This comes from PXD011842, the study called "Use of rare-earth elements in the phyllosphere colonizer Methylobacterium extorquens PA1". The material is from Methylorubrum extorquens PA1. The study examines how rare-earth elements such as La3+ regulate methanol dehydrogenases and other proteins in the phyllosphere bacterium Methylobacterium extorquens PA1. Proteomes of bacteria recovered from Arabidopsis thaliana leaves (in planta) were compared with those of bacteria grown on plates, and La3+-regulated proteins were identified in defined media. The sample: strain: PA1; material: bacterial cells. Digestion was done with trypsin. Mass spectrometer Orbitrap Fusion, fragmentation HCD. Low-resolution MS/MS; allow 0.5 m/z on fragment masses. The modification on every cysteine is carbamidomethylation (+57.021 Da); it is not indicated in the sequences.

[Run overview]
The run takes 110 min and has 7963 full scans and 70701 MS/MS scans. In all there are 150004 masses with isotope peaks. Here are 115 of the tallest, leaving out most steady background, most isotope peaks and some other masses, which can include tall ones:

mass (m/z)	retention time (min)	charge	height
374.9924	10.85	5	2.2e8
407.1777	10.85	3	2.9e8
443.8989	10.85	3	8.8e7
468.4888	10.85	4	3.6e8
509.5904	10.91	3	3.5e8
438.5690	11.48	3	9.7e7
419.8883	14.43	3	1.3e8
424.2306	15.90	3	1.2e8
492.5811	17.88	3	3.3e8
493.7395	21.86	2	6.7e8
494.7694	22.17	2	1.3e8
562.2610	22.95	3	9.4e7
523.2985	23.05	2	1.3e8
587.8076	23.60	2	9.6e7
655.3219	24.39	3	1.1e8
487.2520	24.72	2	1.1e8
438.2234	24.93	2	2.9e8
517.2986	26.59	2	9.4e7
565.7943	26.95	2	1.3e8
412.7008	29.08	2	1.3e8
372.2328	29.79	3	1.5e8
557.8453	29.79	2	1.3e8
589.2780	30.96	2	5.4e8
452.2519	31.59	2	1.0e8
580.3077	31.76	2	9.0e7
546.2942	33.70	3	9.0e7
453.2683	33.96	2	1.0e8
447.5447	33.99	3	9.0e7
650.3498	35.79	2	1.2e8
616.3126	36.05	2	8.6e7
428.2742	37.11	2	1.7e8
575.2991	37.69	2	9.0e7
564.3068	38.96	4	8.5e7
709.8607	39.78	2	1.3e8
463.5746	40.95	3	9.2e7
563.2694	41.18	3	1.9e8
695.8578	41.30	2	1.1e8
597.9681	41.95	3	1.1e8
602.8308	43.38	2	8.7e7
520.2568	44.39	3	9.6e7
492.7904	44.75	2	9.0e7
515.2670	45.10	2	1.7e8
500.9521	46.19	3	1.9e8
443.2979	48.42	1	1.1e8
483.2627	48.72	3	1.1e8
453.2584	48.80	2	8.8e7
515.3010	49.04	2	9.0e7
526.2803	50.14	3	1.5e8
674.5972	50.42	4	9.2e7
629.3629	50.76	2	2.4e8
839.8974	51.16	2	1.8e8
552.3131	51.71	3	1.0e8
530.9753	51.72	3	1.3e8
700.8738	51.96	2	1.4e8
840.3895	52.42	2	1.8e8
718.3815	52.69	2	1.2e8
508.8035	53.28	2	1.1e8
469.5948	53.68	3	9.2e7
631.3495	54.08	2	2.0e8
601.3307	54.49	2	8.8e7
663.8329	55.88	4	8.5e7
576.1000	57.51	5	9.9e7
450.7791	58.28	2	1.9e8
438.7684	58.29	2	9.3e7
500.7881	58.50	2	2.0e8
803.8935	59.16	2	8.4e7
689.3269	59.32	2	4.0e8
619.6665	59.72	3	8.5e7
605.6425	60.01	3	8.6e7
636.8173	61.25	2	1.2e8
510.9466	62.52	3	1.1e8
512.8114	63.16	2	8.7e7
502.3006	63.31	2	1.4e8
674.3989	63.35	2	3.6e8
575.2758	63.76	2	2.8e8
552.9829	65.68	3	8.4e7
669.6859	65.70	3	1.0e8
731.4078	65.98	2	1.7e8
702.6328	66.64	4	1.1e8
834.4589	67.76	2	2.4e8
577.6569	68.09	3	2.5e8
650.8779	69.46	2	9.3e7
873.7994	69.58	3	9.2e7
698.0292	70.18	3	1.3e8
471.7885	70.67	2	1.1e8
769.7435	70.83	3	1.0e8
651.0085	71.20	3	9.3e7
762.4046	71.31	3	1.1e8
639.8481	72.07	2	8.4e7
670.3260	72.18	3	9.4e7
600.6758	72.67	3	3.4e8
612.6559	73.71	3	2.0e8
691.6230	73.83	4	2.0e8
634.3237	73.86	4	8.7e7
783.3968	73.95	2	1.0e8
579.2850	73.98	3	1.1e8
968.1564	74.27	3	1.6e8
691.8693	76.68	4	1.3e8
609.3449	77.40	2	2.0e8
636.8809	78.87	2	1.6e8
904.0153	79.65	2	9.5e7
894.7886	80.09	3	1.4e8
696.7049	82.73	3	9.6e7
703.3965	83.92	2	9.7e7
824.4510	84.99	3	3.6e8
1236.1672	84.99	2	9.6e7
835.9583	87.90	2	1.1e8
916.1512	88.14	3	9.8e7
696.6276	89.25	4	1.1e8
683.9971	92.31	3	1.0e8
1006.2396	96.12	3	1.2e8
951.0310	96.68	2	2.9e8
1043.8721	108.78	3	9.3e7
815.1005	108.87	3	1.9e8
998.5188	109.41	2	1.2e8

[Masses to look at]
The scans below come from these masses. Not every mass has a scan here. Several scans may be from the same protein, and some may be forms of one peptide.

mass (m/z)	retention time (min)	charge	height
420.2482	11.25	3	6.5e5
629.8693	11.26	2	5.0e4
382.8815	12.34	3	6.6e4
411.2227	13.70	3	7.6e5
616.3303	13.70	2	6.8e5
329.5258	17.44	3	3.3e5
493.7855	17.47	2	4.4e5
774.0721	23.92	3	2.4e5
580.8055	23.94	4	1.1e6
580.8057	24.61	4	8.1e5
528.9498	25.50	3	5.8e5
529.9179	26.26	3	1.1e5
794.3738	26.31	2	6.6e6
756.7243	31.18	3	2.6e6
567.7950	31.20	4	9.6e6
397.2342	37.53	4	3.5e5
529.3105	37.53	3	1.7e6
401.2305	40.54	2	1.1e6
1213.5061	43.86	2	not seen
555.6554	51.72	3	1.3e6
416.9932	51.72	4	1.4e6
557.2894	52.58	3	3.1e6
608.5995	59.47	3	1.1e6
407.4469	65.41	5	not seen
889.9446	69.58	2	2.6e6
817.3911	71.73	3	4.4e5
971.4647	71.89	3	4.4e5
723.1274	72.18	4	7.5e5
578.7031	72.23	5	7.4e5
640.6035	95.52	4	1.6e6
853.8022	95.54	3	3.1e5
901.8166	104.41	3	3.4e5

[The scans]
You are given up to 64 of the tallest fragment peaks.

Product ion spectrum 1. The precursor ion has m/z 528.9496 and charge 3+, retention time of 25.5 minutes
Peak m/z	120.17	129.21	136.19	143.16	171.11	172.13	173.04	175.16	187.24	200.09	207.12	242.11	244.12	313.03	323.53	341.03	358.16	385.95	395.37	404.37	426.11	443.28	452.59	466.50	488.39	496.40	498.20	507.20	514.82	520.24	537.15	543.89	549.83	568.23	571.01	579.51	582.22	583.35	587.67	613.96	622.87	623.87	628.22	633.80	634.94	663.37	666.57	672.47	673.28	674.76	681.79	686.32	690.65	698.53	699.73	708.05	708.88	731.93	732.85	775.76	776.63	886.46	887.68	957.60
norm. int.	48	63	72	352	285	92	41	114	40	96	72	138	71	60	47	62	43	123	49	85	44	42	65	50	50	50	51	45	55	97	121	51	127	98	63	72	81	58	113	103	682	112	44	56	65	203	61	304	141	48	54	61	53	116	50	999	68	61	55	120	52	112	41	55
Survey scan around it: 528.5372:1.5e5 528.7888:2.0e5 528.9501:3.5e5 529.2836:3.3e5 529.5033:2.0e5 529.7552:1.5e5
Peptide: AVAVATPTTREPTDR (confidence 99%)
Protein: RNA polymerase sigma factor RpoD (rpoD, A0A2N9AYB8, Methylorubrum extorquens)
Ions assigned: 175.16 = y1, 537.15 = y9++, 587.67 = y10++, 622.87 = y11++, 672.47 = y12++, 708.05 = y13++, 171.11 = b2, 242.11 = b3, 613.96 = y11-H2O++, 663.37 = y12-H2O++, 143.16 = a2

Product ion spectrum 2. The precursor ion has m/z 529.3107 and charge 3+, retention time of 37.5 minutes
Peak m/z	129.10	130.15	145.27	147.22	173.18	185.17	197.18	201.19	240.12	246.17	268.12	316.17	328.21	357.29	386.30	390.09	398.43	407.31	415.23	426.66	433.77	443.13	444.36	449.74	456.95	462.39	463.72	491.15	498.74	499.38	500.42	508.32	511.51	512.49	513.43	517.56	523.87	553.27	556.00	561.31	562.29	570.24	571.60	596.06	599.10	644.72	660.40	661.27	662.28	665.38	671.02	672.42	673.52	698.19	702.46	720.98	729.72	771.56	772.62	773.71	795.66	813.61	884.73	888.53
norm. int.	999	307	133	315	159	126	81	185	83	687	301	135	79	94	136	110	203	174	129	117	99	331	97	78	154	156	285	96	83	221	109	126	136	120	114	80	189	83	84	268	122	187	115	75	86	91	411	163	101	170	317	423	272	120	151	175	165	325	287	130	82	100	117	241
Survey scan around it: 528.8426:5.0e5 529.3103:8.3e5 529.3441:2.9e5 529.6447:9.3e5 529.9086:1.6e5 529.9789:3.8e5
Peptide: KQAELKDIVVTDVK (confidence 99%)
Protein: RNA polymerase sigma factor RpoD (rpoD, A0A2N9AYB8, Methylorubrum extorquens)
Ions assigned: 147.22 = y1, 246.17 = y2, 462.39 = y4, 561.31 = y5, 660.40 = y6, 888.53 = y8, 665.38 = y12++, 729.72 = y13++, 328.21 = b3, 570.24 = b5, 407.31 = b7++, 463.72 = b8++, 671.02 = b12++, 240.12 = b2-NH3, 553.27 = b5-NH3, 129.10 = y1-H2O or b2++, 562.29 = y5 isotope, 661.27 = y6 isotope

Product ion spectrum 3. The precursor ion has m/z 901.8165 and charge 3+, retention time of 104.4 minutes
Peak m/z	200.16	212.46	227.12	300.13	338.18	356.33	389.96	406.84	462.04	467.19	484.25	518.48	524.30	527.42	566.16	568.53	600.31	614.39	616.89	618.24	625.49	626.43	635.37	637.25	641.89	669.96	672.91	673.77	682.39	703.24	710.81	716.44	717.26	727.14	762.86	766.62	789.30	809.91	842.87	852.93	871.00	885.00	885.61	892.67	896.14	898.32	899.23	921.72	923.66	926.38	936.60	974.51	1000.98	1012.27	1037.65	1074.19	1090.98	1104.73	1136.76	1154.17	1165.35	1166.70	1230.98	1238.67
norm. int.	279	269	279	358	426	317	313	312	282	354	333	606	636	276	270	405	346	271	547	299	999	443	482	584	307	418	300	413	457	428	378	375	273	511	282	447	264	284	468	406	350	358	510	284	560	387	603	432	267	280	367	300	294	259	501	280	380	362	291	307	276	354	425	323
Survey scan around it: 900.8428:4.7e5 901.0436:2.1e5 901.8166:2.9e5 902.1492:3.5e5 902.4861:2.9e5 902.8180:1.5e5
Peptide: QVADLREQILTLASETGLQIGEYR (confidence 99%)
Protein: RNA polymerase sigma factor RpoD (rpoD, A0A2N9AYB8, Methylorubrum extorquens)
Ions assigned: 338.18 = y2, 467.19 = y3, 524.30 = y4, 637.25 = y5, 1165.35 = y10, 1238.67 = y22++, 406.84 = b7++, 1166.70 = b10, 885.00 = b16++, 1090.98 = b20++, 1136.76 = y20-H2O++, 200.16 = a2, 527.42 = b5 or b9++, 896.14 = precursor-H2O+++

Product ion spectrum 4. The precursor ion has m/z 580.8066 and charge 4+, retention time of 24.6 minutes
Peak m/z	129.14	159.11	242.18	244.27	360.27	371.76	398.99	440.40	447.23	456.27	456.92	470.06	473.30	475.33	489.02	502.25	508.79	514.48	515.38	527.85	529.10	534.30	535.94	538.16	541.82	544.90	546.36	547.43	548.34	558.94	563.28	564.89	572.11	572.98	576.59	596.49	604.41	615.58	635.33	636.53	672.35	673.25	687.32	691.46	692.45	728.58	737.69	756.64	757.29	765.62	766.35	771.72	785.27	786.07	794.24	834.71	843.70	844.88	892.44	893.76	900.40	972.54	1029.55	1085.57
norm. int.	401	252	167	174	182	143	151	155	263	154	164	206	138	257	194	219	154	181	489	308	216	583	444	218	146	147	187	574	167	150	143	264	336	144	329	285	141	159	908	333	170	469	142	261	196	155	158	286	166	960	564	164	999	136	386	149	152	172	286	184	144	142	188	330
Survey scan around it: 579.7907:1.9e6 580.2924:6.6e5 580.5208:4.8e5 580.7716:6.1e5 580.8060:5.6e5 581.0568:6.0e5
Peptide: KLQNEETELKTGGGTVTSAQTK (confidence 99%)
Protein: RNA polymerase sigma factor RpoD (rpoD, A0A2N9AYB8, Methylorubrum extorquens)
Ions assigned: 447.23 = y4, 534.30 = y5, 635.33 = y6, 892.44 = y9, 475.33 = y10++, 242.18 = b2, 371.76 = b6++, 972.54 = b8, 1085.57 = b9, 794.24 = b15++, 843.70 = b16++, 129.14 = y1-H2O, 456.27 = a4, 576.59 = precursor-H2O++++

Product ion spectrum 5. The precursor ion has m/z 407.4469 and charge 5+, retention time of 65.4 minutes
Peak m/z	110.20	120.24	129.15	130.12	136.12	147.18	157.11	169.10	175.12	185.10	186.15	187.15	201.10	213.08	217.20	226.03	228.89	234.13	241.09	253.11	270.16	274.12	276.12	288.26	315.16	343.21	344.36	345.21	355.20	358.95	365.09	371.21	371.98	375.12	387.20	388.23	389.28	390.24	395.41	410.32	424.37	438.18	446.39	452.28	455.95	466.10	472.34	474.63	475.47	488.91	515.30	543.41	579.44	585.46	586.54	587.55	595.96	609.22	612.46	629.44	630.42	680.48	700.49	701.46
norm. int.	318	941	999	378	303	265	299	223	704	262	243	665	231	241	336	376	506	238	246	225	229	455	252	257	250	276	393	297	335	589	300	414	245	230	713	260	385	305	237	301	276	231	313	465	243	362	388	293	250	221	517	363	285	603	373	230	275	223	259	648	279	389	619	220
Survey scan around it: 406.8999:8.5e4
Peptide: TIRIPVHMIETINKIVR (confidence 99%)
Protein: RNA polymerase sigma factor RpoD (rpoD, A0A2N9AYB8, Methylorubrum extorquens)
Ions assigned: 175.12 = y1, 274.12 = y2, 387.20 = y3, 515.30 = y4, 629.44 = y5, 315.16 = y5++, 543.41 = y9++, 371.21 = b3, 680.48 = b6, 595.96 = b10++, 157.11 = y1-H2O, 187.15 = a2, 343.21 = a3, 388.23 = y3 isotope, 630.42 = y5 isotope

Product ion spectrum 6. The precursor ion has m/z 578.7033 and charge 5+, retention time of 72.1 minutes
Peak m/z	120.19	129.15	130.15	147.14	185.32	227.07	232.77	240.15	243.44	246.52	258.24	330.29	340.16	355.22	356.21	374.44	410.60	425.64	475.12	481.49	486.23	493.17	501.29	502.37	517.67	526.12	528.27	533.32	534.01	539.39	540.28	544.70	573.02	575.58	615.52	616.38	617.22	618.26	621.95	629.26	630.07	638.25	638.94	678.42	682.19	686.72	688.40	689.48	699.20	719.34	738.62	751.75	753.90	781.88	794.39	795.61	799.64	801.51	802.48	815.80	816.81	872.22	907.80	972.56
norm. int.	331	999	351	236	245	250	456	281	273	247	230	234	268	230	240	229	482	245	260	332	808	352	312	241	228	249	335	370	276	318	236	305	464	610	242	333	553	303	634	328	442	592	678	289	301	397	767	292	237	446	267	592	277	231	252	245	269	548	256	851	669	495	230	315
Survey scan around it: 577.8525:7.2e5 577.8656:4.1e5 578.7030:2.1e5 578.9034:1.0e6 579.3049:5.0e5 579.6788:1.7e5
Peptide: QMLHEIGREPTPEELAEKLAMPLEK (confidence 99%)
Protein: RNA polymerase sigma factor RpoD (rpoD, A0A2N9AYB8, Methylorubrum extorquens)
Ions assigned: 147.14 = y1, 486.23 = y4, 617.22 = y5, 688.40 = y6, 801.51 = y7, 799.64 = y14++, 533.32 = y14+++, 794.39 = y21+++, 129.15 = y1-H2O, 355.22 = b3-H2O, 356.21 = b3-NH3, 689.48 = y6 isotope, 802.48 = y7 isotope

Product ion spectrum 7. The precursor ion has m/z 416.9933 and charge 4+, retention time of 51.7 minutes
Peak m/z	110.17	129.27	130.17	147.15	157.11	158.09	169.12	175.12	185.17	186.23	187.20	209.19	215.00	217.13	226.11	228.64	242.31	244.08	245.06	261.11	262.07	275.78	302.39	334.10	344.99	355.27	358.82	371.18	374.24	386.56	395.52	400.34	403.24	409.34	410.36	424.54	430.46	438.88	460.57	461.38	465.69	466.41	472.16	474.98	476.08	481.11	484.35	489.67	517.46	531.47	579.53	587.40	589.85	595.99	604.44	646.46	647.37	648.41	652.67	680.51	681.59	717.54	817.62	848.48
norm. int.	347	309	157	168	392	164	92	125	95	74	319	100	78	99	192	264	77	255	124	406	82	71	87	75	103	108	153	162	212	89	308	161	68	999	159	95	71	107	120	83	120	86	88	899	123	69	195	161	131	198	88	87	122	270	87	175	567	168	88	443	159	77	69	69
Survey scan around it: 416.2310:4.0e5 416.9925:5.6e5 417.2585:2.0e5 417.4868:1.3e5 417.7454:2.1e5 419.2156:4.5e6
Relative to scan 5, this peptide measures about 368.25 Da lighter. Shared peaks include that scan's b3, b6 and b10++. Moved by the same mass: that scan's y4 to 147.15 (y1 here), y5 to 261.11 (y2 here).
Peptide: TIRIPVHMIETINK (confidence 99%)
Protein: RNA polymerase sigma factor RpoD (rpoD, A0A2N9AYB8, Methylorubrum extorquens)
Ions assigned: 147.15 = y1, 261.11 = y2, 374.24 = y3, 604.44 = y5, 848.48 = y7, 215.00 = b2, 371.18 = b3, 484.35 = b4, 680.51 = b6, 817.62 = b7, 409.34 = b7++, 474.98 = b8++, 531.47 = b9++, 595.99 = b10++, 646.46 = b11++, 244.08 = y2-NH3, 400.34 = b7-H2O++, 187.20 = a2, 110.17 = imm(H), 681.59 = b6 isotope

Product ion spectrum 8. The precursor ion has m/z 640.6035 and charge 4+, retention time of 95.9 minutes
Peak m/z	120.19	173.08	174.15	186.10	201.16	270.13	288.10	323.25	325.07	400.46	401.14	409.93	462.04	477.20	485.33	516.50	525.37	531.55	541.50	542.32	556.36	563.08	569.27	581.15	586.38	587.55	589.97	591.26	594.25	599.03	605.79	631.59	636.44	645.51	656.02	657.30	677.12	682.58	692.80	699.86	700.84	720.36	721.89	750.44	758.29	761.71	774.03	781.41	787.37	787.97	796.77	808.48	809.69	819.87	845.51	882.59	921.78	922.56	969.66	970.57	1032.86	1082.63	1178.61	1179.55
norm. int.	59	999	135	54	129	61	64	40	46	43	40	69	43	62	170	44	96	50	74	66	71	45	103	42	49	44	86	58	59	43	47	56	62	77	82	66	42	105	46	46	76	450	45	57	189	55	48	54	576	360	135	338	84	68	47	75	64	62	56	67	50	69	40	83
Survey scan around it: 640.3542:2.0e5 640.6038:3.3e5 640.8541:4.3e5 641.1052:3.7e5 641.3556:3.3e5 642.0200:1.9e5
Peptide: SLSLNANRIEALVEQLYDINKR (confidence 99%)
Protein: RNA polymerase sigma factor RpoD (rpoD, A0A2N9AYB8, Methylorubrum extorquens)
Ions assigned: 645.51 = y5, 808.48 = y6, 1178.61 = y9, 589.97 = y9++, 720.36 = y18+++, 758.29 = y19+++, 787.37 = y20+++, 201.16 = b2, 288.10 = b3, 586.38 = b6, 969.66 = b9, 485.33 = b9++, 270.13 = b3-H2O, 173.08 = a2, 525.37 = y8++ or y13-H2O+++

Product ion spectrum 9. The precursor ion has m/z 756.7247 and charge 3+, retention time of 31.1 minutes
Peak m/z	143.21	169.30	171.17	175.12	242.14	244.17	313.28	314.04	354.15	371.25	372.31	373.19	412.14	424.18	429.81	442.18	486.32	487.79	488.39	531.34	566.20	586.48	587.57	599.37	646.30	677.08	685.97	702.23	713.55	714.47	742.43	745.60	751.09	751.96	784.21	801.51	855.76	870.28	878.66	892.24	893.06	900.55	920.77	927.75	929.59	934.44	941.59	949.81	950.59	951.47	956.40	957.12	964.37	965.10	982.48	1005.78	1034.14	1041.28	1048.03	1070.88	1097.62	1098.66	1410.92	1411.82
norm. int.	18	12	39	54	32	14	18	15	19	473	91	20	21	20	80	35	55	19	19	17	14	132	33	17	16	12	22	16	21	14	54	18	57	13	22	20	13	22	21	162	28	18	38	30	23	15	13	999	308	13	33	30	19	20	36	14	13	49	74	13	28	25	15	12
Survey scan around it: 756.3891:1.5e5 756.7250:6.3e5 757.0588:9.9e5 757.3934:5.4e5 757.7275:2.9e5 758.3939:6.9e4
Compared with scan 1, this peptide measures about 683.33 Da heavier. Recurring here: scan 1's b2, b3 and y1. Moved by the same mass, divided by the ion's charge: scan 1's y9++ to 878.66 (y15++ here).
Peptide: AVAVATPTTREPTDRTDDPVR (confidence 99%)
Protein: RNA polymerase sigma factor RpoD (rpoD, A0A2N9AYB8, Methylorubrum extorquens)
Ions assigned: 175.12 = y1, 371.25 = y3, 486.32 = y4, 429.81 = y7++, 586.48 = y10++, 878.66 = y15++, 171.17 = b2, 242.14 = b3, 412.14 = b5, 1097.62 = b11, 784.21 = b15++, 892.24 = b17++, 949.81 = b18++, 751.09 = precursor-H2O+++, 372.31 = y3 isotope

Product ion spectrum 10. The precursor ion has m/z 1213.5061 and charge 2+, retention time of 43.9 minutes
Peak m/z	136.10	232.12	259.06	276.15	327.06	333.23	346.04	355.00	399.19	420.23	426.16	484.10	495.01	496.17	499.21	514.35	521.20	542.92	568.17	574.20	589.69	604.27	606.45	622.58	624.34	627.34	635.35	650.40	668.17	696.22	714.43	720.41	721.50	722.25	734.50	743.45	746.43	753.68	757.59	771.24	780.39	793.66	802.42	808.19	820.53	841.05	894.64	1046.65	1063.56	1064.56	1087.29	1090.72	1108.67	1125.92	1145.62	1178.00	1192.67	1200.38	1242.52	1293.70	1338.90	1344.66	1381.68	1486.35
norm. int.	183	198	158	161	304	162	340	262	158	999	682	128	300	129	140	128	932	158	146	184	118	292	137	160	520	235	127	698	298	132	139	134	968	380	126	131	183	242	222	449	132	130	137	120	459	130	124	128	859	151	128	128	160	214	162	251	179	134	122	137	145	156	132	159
Peptide: ANGEASEEEESTEGGEVAETSGTR (confidence 99%)
Protein: RNA polymerase sigma factor RpoD (rpoD, A0A2N9AYB8, Methylorubrum extorquens)
Ions assigned: 276.15 = y2, 333.23 = y3, 420.23 = y4, 521.20 = y5, 650.40 = y6, 721.50 = y7, 820.53 = y8, 1063.56 = y11, 1192.67 = y12, 1293.70 = y13, 1178.00 = y23++, 802.42 = y8-H2O, 355.00 = b4-NH3, 426.16 = b5-NH3, 771.24 = b8-NH3, 1046.65 = b10 or y11-NH3, 1064.56 = y11 isotope

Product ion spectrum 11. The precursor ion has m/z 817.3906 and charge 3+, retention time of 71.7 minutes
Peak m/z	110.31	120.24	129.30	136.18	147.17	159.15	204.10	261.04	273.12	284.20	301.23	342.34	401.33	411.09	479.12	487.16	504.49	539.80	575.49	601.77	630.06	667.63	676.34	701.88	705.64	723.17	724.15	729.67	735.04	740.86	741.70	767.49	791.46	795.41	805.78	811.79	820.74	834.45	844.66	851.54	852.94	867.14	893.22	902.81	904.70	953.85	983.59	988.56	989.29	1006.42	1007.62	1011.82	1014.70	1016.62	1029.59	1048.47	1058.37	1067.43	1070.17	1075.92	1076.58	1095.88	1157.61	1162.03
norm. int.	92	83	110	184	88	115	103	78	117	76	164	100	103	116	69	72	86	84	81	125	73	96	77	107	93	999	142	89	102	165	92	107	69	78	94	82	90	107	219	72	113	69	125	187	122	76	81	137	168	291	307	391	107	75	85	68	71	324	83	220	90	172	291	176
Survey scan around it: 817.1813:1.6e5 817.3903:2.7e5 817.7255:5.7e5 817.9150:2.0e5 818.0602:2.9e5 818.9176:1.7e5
Peptide: HYQGYELDPNWMDRVATLGGK (confidence 99%)
Protein: RNA polymerase sigma factor RpoD (rpoD, A0A2N9AYB8, Methylorubrum extorquens)
Ions assigned: 147.17 = y1, 204.10 = y2, 261.04 = y3, 723.17 = y13++, 1011.82 = y18++, 1075.92 = y19++, 301.23 = b2, 1006.42 = b8, 1095.88 = b18++, 411.09 = b3-H2O, 273.12 = a2, 401.33 = y8++ or a3, 988.56 = b16++ or b8-H2O, 136.18 = imm(Y), 159.15 = imm(W)

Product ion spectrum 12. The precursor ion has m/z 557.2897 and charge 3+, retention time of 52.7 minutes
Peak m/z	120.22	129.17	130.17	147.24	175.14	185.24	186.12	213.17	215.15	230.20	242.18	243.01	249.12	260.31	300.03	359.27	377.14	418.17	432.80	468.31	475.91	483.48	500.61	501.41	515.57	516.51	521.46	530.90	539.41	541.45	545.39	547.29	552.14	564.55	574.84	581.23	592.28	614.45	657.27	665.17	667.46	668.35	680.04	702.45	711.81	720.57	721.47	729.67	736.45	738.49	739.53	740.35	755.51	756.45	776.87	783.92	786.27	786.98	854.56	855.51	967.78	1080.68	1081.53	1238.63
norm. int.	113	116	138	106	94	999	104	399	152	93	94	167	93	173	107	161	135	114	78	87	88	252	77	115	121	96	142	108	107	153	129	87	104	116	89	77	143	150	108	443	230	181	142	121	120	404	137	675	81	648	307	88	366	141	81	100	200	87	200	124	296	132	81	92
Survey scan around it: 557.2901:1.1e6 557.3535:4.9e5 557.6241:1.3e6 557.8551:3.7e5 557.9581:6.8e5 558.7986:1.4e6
Peptide: VLETFDNIASNYRK (confidence 99%)
Protein: RNA polymerase sigma factor RpoD (rpoD, A0A2N9AYB8, Methylorubrum extorquens)
Ions assigned: 147.24 = y1, 667.46 = y5, 738.49 = y6, 483.48 = y8++, 1080.68 = y9, 614.45 = y10++, 665.17 = y11++, 729.67 = y12++, 786.27 = y13++, 213.17 = b2, 129.17 = y1-H2O, 130.17 = y1-NH3, 185.24 = a2, 720.57 = y12-H2O++ or y6-H2O, 120.22 = imm(F), 739.53 = y6 isotope, 1081.53 = y9 isotope

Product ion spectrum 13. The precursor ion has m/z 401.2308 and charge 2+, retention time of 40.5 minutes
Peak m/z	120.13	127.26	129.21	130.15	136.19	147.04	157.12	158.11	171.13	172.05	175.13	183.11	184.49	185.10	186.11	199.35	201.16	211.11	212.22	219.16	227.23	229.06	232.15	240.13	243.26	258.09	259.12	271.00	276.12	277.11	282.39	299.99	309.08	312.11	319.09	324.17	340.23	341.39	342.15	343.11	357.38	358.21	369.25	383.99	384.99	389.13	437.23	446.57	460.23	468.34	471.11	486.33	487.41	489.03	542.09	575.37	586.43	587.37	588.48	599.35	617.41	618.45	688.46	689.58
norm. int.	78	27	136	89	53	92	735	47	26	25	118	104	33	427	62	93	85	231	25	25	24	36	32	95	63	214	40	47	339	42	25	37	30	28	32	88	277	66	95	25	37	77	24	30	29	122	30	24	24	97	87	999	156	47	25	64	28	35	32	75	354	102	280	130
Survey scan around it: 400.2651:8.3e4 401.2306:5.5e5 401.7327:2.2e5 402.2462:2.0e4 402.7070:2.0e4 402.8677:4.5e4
Relative to scan 6, the neutral mass is about 2088.03 Da lighter. Recurring here: that scan's y1, y4, y5 and y6.
Peptide: LAMPLEK (confidence 99%)
Protein: RNA polymerase sigma factor RpoD (rpoD, A0A2N9AYB8, Methylorubrum extorquens)
Ions assigned: 147.04 = y1, 276.12 = y2, 389.13 = y3, 486.33 = y4, 617.41 = y5, 688.46 = y6, 185.10 = b2, 129.21 = y1-H2O, 258.09 = y2-H2O, 468.34 = y4-H2O, 599.35 = y5-H2O, 157.12 = a2, 487.41 = y4 isotope, 618.45 = y5 isotope, 689.58 = y6 isotope

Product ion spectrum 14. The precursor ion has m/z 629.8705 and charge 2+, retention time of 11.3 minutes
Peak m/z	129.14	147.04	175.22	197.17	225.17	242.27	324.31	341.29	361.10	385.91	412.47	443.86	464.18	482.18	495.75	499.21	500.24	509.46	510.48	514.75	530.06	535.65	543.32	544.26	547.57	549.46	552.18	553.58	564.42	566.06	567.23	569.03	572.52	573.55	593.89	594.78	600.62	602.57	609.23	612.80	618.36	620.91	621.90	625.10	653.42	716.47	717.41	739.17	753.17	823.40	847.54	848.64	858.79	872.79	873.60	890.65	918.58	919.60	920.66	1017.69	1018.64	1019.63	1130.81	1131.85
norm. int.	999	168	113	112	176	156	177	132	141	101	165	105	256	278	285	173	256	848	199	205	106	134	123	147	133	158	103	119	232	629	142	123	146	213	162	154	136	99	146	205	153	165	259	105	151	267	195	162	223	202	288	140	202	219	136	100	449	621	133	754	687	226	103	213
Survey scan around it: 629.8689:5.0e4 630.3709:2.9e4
Peptide: KIVAMVQKGER (confidence 99%)
Protein: RNA polymerase sigma factor RpoD (rpoD, A0A2N9AYB8, Methylorubrum extorquens)
Ions assigned: 175.22 = y1, 361.10 = y3, 716.47 = y6, 847.54 = y7, 918.58 = y8, 1017.69 = y9, 509.46 = y9++, 1130.81 = y10, 566.06 = y10++, 242.27 = b2, 341.29 = b3, 412.47 = b4, 543.32 = b5, 225.17 = b2-NH3, 324.31 = b3-NH3, 620.91 = precursor-H2O++, 848.64 = y7 isotope

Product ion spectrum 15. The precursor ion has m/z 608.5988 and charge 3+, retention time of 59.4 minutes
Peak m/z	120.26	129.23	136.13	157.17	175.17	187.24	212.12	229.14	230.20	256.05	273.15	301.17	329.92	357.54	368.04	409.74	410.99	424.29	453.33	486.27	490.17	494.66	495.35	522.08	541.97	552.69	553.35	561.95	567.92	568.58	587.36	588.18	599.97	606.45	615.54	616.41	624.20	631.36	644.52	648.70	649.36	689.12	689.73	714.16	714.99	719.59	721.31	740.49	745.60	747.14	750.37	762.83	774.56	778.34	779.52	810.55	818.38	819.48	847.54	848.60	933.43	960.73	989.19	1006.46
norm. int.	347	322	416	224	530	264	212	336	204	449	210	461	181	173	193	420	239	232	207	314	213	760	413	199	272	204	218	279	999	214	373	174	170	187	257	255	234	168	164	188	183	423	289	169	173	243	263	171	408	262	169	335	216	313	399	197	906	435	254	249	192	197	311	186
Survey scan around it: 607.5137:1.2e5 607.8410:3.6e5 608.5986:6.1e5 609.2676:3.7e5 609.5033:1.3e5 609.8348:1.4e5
Compared with scan 11, this peptide measures about 626.38 Da lighter. The peaks in common include scan 11's b2 and b8. Moved by the same mass, divided by the ion's charge: scan 11's y13++ to 409.74 (y6++ here), y19++ to 762.83 (y12++ here).
Peptide: HYQGYELDPNWMDR (confidence 99%)
Protein: RNA polymerase sigma factor RpoD (rpoD, A0A2N9AYB8, Methylorubrum extorquens)
Ions assigned: 175.17 = y1, 721.31 = y5, 818.38 = y6, 409.74 = y6++, 933.43 = y7, 762.83 = y12++, 301.17 = b2, 486.27 = b4, 649.36 = b5, 778.34 = b6, 1006.46 = b8, 157.17 = y1-H2O, 631.36 = b5-H2O, 750.37 = a6, 273.15 = a2 or y2-NH3, 136.13 = imm(Y), 819.48 = y6 isotope

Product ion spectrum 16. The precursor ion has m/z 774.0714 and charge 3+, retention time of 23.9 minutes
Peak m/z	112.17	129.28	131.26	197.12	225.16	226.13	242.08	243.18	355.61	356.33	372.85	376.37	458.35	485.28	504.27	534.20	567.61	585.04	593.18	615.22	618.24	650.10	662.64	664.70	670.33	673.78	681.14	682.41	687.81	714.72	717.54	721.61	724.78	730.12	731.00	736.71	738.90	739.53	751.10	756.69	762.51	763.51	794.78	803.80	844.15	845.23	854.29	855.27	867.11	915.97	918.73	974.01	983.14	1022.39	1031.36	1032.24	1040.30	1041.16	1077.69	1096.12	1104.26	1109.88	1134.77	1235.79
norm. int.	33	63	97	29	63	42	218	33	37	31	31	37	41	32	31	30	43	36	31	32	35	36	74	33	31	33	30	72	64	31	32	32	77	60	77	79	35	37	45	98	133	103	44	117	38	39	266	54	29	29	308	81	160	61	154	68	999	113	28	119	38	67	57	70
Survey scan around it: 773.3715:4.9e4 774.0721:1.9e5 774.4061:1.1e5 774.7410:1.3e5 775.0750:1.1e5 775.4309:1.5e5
Peptide: LQNEETELKTGGGTVTSAQTKK (confidence 99%)
Protein: RNA polymerase sigma factor RpoD (rpoD, A0A2N9AYB8, Methylorubrum extorquens)
Ions assigned: 376.37 = y3, 504.27 = y4, 662.64 = y6, 1077.69 = y11, 1134.77 = y12, 1235.79 = y13, 682.41 = y14++, 803.80 = y16++, 854.29 = y17++, 918.73 = y18++, 983.14 = y19++, 1040.30 = y20++, 1104.26 = y21++, 242.08 = b2, 356.33 = b3, 485.28 = b4, 974.01 = y19-H2O++, 1031.36 = y20-H2O++, 225.16 = b2-NH3

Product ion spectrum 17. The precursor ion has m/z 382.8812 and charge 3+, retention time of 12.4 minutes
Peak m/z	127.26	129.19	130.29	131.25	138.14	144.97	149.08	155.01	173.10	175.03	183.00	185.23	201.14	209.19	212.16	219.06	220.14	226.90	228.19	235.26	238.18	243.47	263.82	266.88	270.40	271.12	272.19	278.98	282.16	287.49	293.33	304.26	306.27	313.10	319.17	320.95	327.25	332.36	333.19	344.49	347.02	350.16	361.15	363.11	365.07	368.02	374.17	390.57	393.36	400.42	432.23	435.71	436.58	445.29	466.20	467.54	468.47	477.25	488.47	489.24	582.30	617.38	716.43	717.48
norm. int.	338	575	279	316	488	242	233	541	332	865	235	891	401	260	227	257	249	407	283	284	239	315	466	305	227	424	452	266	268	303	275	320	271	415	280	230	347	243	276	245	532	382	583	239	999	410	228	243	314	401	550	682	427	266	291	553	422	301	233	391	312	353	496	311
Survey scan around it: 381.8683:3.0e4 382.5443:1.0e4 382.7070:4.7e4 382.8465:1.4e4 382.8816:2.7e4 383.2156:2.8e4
Relative to scan 14, the neutral mass is about 112.10 Da lighter. Shared peaks include that scan's y1, y3 and y6.
Peptide: IVAM(+15.99)VQKGER (confidence 99%)
Protein: RNA polymerase sigma factor RpoD (rpoD, A0A2N9AYB8, Methylorubrum extorquens)
Ions assigned: 175.03 = y1, 304.26 = y2, 361.15 = y3, 489.24 = y4, 617.38 = y5, 716.43 = y6, 432.23 = y7++, 185.23 = a2

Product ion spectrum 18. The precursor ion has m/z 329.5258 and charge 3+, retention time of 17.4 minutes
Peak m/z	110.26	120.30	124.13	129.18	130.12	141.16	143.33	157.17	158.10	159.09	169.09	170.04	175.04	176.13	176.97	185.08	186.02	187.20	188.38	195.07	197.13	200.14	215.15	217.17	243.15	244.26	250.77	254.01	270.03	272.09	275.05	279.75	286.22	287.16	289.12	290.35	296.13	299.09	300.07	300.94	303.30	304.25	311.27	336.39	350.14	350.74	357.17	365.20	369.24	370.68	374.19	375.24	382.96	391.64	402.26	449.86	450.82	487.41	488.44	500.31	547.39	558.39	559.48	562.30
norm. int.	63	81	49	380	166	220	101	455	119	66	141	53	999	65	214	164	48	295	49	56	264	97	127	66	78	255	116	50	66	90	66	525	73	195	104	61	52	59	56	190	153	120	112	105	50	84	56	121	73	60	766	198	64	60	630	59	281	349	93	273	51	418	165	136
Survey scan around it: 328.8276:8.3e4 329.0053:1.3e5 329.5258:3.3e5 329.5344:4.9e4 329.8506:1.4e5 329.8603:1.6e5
Peptide: EGEIAIAKR (confidence 99%)
Protein: RNA polymerase sigma factor RpoD (rpoD, A0A2N9AYB8, Methylorubrum extorquens)
Ions assigned: 175.04 = y1, 303.30 = y2, 374.19 = y3, 487.41 = y4, 244.26 = y4++, 558.39 = y5, 279.75 = y5++, 336.39 = y6++, 187.20 = b2, 215.15 = b4++, 500.31 = b5, 250.77 = b5++, 157.17 = y1-H2O, 169.09 = b2-H2O, 375.24 = y3 isotope, 488.44 = y4 isotope, 559.48 = y5 isotope

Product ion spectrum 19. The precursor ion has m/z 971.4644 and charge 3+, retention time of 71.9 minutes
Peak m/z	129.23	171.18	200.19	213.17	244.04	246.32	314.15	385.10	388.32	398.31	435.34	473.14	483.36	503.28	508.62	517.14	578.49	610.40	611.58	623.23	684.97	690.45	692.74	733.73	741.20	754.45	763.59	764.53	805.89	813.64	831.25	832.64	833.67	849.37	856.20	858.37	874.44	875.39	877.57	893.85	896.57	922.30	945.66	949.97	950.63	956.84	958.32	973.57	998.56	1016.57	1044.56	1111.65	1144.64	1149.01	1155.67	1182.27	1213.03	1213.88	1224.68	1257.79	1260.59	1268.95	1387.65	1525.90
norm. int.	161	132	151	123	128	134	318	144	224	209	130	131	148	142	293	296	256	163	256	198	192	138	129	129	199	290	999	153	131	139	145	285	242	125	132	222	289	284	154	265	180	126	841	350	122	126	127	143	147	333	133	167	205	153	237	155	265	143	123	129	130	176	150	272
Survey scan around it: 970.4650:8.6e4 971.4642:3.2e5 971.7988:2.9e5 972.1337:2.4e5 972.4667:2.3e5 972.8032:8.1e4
Peptide: ATERDDADAAQDQPTDGPLLDLTDAAVK (confidence 90%)
Protein: RNA polymerase sigma factor RpoD (rpoD, A0A2N9AYB8, Methylorubrum extorquens)
Ions assigned: 246.32 = y2, 388.32 = y4, 503.28 = y5, 832.64 = y8, 945.66 = y9, 578.49 = y11++, 1213.03 = y12, 1525.90 = y15, 763.59 = y15++, 874.44 = b8, 1016.57 = b10, 1144.64 = b11, 1387.65 = b13, 129.23 = y1-H2O, 998.56 = b10-H2O, 1213.88 = y12 isotope

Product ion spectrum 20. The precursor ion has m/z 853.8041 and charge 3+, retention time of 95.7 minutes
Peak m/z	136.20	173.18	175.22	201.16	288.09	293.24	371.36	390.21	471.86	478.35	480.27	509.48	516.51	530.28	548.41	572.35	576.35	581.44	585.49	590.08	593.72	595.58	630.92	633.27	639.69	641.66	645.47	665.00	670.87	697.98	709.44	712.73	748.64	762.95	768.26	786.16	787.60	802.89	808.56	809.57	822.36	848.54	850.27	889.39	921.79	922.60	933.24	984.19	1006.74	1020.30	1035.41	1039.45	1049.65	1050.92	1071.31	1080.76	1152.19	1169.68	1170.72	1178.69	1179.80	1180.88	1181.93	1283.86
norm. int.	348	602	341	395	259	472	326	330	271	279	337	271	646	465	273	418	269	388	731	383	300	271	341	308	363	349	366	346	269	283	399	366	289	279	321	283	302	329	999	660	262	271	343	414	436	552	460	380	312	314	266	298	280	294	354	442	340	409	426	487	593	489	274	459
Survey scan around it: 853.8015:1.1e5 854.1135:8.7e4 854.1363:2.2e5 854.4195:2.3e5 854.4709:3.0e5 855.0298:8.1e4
Same neutral mass as scan 8, at another charge and at about the same time. The peaks in common include scan 8's b2, b3, y5, y6, y9 and y9++.
Peptide: SLSLNANRIEALVEQLYDINKR (confidence 99%)
Protein: RNA polymerase sigma factor RpoD (rpoD, A0A2N9AYB8, Methylorubrum extorquens)
Ions assigned: 175.22 = y1, 530.28 = y4, 645.47 = y5, 808.56 = y6, 1049.65 = y8, 1178.69 = y9, 590.08 = y9++, 201.16 = b2, 288.09 = b3, 1169.68 = b11, 585.49 = b11++, 576.35 = b11-H2O++, 173.18 = a2, 921.79 = y7 or y15-H2O++, 136.20 = imm(Y), 809.57 = y6 isotope

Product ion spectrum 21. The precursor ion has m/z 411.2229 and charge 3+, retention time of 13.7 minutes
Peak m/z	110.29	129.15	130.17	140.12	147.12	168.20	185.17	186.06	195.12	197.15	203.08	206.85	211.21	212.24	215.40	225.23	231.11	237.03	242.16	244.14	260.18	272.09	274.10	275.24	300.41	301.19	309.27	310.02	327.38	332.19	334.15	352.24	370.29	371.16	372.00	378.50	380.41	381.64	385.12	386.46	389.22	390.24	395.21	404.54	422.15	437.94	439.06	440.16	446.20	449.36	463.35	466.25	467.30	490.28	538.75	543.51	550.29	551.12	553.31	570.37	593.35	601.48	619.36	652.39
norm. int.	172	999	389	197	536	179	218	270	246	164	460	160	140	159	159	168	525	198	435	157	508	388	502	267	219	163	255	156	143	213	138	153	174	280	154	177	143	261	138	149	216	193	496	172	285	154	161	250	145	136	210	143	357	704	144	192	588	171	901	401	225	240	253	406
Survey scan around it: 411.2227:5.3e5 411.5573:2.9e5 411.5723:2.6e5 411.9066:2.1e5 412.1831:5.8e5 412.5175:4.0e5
Peptide: KLQNEETELK (confidence 99%)
Protein: RNA polymerase sigma factor RpoD (rpoD, A0A2N9AYB8, Methylorubrum extorquens)
Ions assigned: 147.12 = y1, 260.18 = y2, 389.22 = y3, 490.28 = y4, 619.36 = y5, 242.16 = b2, 370.29 = b3, 129.15 = y1-H2O, 352.24 = b3-H2O, 466.25 = b4-H2O, 467.30 = b4-NH3, 543.51 = b9++ or y9-H2O++

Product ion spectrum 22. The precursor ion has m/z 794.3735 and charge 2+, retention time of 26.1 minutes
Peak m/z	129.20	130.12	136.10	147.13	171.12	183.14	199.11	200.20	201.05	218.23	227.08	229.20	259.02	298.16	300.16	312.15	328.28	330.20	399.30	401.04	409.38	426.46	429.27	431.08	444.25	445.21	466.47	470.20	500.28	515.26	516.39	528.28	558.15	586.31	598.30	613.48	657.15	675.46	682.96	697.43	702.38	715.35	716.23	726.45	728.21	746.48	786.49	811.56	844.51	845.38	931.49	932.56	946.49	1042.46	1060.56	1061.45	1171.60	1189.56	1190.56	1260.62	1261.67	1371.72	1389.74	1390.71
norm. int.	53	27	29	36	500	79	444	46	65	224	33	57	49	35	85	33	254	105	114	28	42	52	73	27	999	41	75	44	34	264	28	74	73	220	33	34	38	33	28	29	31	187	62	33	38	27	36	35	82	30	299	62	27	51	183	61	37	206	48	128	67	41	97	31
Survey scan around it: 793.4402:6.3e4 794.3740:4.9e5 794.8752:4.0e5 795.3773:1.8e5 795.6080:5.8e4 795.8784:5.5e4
Peptide: VVEAEESEEAAPEAK (confidence 99%)
Protein: RNA polymerase sigma factor RpoD (rpoD, A0A2N9AYB8, Methylorubrum extorquens)
Ions assigned: 147.13 = y1, 218.23 = y2, 444.25 = y4, 515.26 = y5, 586.31 = y6, 715.35 = y7, 844.51 = y8, 931.49 = y9, 466.47 = y9++, 1060.56 = y10, 1189.56 = y11, 1260.62 = y12, 1389.74 = y13, 199.11 = b2, 328.28 = b3, 399.30 = b4, 528.28 = b5, 129.20 = y1-H2O, 330.20 = y3-NH3, 697.43 = y7-H2O, 1042.46 = y10-H2O, 1171.60 = y11-H2O, 1371.72 = y13-H2O, 726.45 = b7-H2O, 171.12 = a2, 300.16 = a3, 500.28 = a5, 445.21 = y4 isotope, 516.39 = y5 isotope, 716.23 = y7 isotope, 845.38 = y8 isotope, 932.56 = y9 isotope, 1061.45 = y10 isotope, 1190.56 = y11 isotope, 1261.67 = y12 isotope, 1390.71 = y13 isotope

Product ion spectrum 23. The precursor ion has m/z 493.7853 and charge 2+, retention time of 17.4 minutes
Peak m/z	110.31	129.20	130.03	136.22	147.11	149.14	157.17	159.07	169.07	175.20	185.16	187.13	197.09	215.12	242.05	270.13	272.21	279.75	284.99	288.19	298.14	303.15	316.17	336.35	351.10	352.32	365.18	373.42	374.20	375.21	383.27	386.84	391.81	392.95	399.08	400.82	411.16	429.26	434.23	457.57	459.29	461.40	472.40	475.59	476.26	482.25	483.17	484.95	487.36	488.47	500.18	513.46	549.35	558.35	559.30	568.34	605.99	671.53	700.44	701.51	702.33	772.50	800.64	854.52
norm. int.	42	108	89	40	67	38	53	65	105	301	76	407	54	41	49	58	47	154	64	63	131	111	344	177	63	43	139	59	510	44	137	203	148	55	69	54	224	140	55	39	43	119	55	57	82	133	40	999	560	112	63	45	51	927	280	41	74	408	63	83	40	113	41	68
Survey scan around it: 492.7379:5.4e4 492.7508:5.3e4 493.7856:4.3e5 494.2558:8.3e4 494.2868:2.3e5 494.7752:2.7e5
Same neutral mass as scan 18, in a different charge state and at about the same time. Shared peaks include scan 18's b5, y1, y2, y3, y4, y5, y5++ and y6++.
Peptide: EGEIAIAKR (confidence 99%)
Protein: RNA polymerase sigma factor RpoD (rpoD, A0A2N9AYB8, Methylorubrum extorquens)
Ions assigned: 175.20 = y1, 303.15 = y2, 374.20 = y3, 487.36 = y4, 558.35 = y5, 279.75 = y5++, 671.53 = y6, 336.35 = y6++, 800.64 = y7, 400.82 = y7++, 187.13 = b2, 316.17 = b3, 429.26 = b4, 500.18 = b5, 157.17 = y1-H2O, 391.81 = y7-H2O++, 169.07 = b2-H2O, 298.14 = b3-H2O, 411.16 = b4-H2O, 482.25 = b5-H2O, 159.07 = a2, 288.19 = a3, 484.95 = precursor-H2O++, 375.21 = y3 isotope, 483.17 = b5-H2O isotope, 488.47 = y4 isotope, 559.30 = y5 isotope

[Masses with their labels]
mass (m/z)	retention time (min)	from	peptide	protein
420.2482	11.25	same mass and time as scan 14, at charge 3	KIVAMVQKGER	rpoD
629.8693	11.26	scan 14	KIVAMVQKGER	rpoD
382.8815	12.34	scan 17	IVAM(+15.99)VQKGER	rpoD
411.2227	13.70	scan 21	KLQNEETELK	rpoD
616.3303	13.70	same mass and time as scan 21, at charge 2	KLQNEETELK	rpoD
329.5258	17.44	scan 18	EGEIAIAKR	rpoD
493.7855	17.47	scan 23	EGEIAIAKR	rpoD
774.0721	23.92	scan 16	LQNEETELKTGGGTVTSAQTKK	rpoD
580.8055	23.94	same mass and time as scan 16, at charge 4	LQNEETELKTGGGTVTSAQTKK	rpoD
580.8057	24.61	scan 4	KLQNEETELKTGGGTVTSAQTK	rpoD
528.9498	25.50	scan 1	AVAVATPTTREPTDR	rpoD
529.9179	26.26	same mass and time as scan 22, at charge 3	VVEAEESEEAAPEAK	rpoD
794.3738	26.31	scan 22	VVEAEESEEAAPEAK	rpoD
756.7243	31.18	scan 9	AVAVATPTTREPTDRTDDPVR	rpoD
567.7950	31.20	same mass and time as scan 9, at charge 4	AVAVATPTTREPTDRTDDPVR	rpoD
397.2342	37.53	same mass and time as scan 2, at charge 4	KQAELKDIVVTDVK	rpoD
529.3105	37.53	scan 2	KQAELKDIVVTDVK	rpoD
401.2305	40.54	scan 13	LAMPLEK	rpoD
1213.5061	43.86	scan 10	ANGEASEEEESTEGGEVAETSGTR	rpoD
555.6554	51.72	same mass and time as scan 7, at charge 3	TIRIPVHMIETINK	rpoD
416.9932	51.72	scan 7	TIRIPVHMIETINK	rpoD
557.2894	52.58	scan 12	VLETFDNIASNYRK	rpoD
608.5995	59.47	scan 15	HYQGYELDPNWMDR	rpoD
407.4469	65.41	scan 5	TIRIPVHMIETINKIVR	rpoD
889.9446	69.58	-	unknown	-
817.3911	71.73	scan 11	HYQGYELDPNWMDRVATLGGK	rpoD
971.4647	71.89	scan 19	ATERDDADAAQDQPTDGPLLDLTDAAVK	rpoD
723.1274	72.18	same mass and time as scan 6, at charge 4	QMLHEIGREPTPEELAEKLAMPLEK	rpoD
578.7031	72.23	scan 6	QMLHEIGREPTPEELAEKLAMPLEK	rpoD
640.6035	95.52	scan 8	SLSLNANRIEALVEQLYDINKR	rpoD
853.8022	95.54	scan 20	SLSLNANRIEALVEQLYDINKR	rpoD
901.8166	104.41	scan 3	QVADLREQILTLASETGLQIGEYR	rpoD

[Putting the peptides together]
- Scans 1, 2, 3, 4, 5, 6, 7, 8, 9, 10, 11, 12, 13, 14, 15, 16, 17, 18, 19, 20, 21, 22 and 23: 21 peptides of RNA polymerase sigma factor RpoD (rpoD, A0A2N9AYB8, Methylorubrum extorquens). These scans cover residues 5-32, 77-136, 151-159, 259-272, 275-332, 357-377, 389-423, 502-518 and 522-546 of its 666 residues.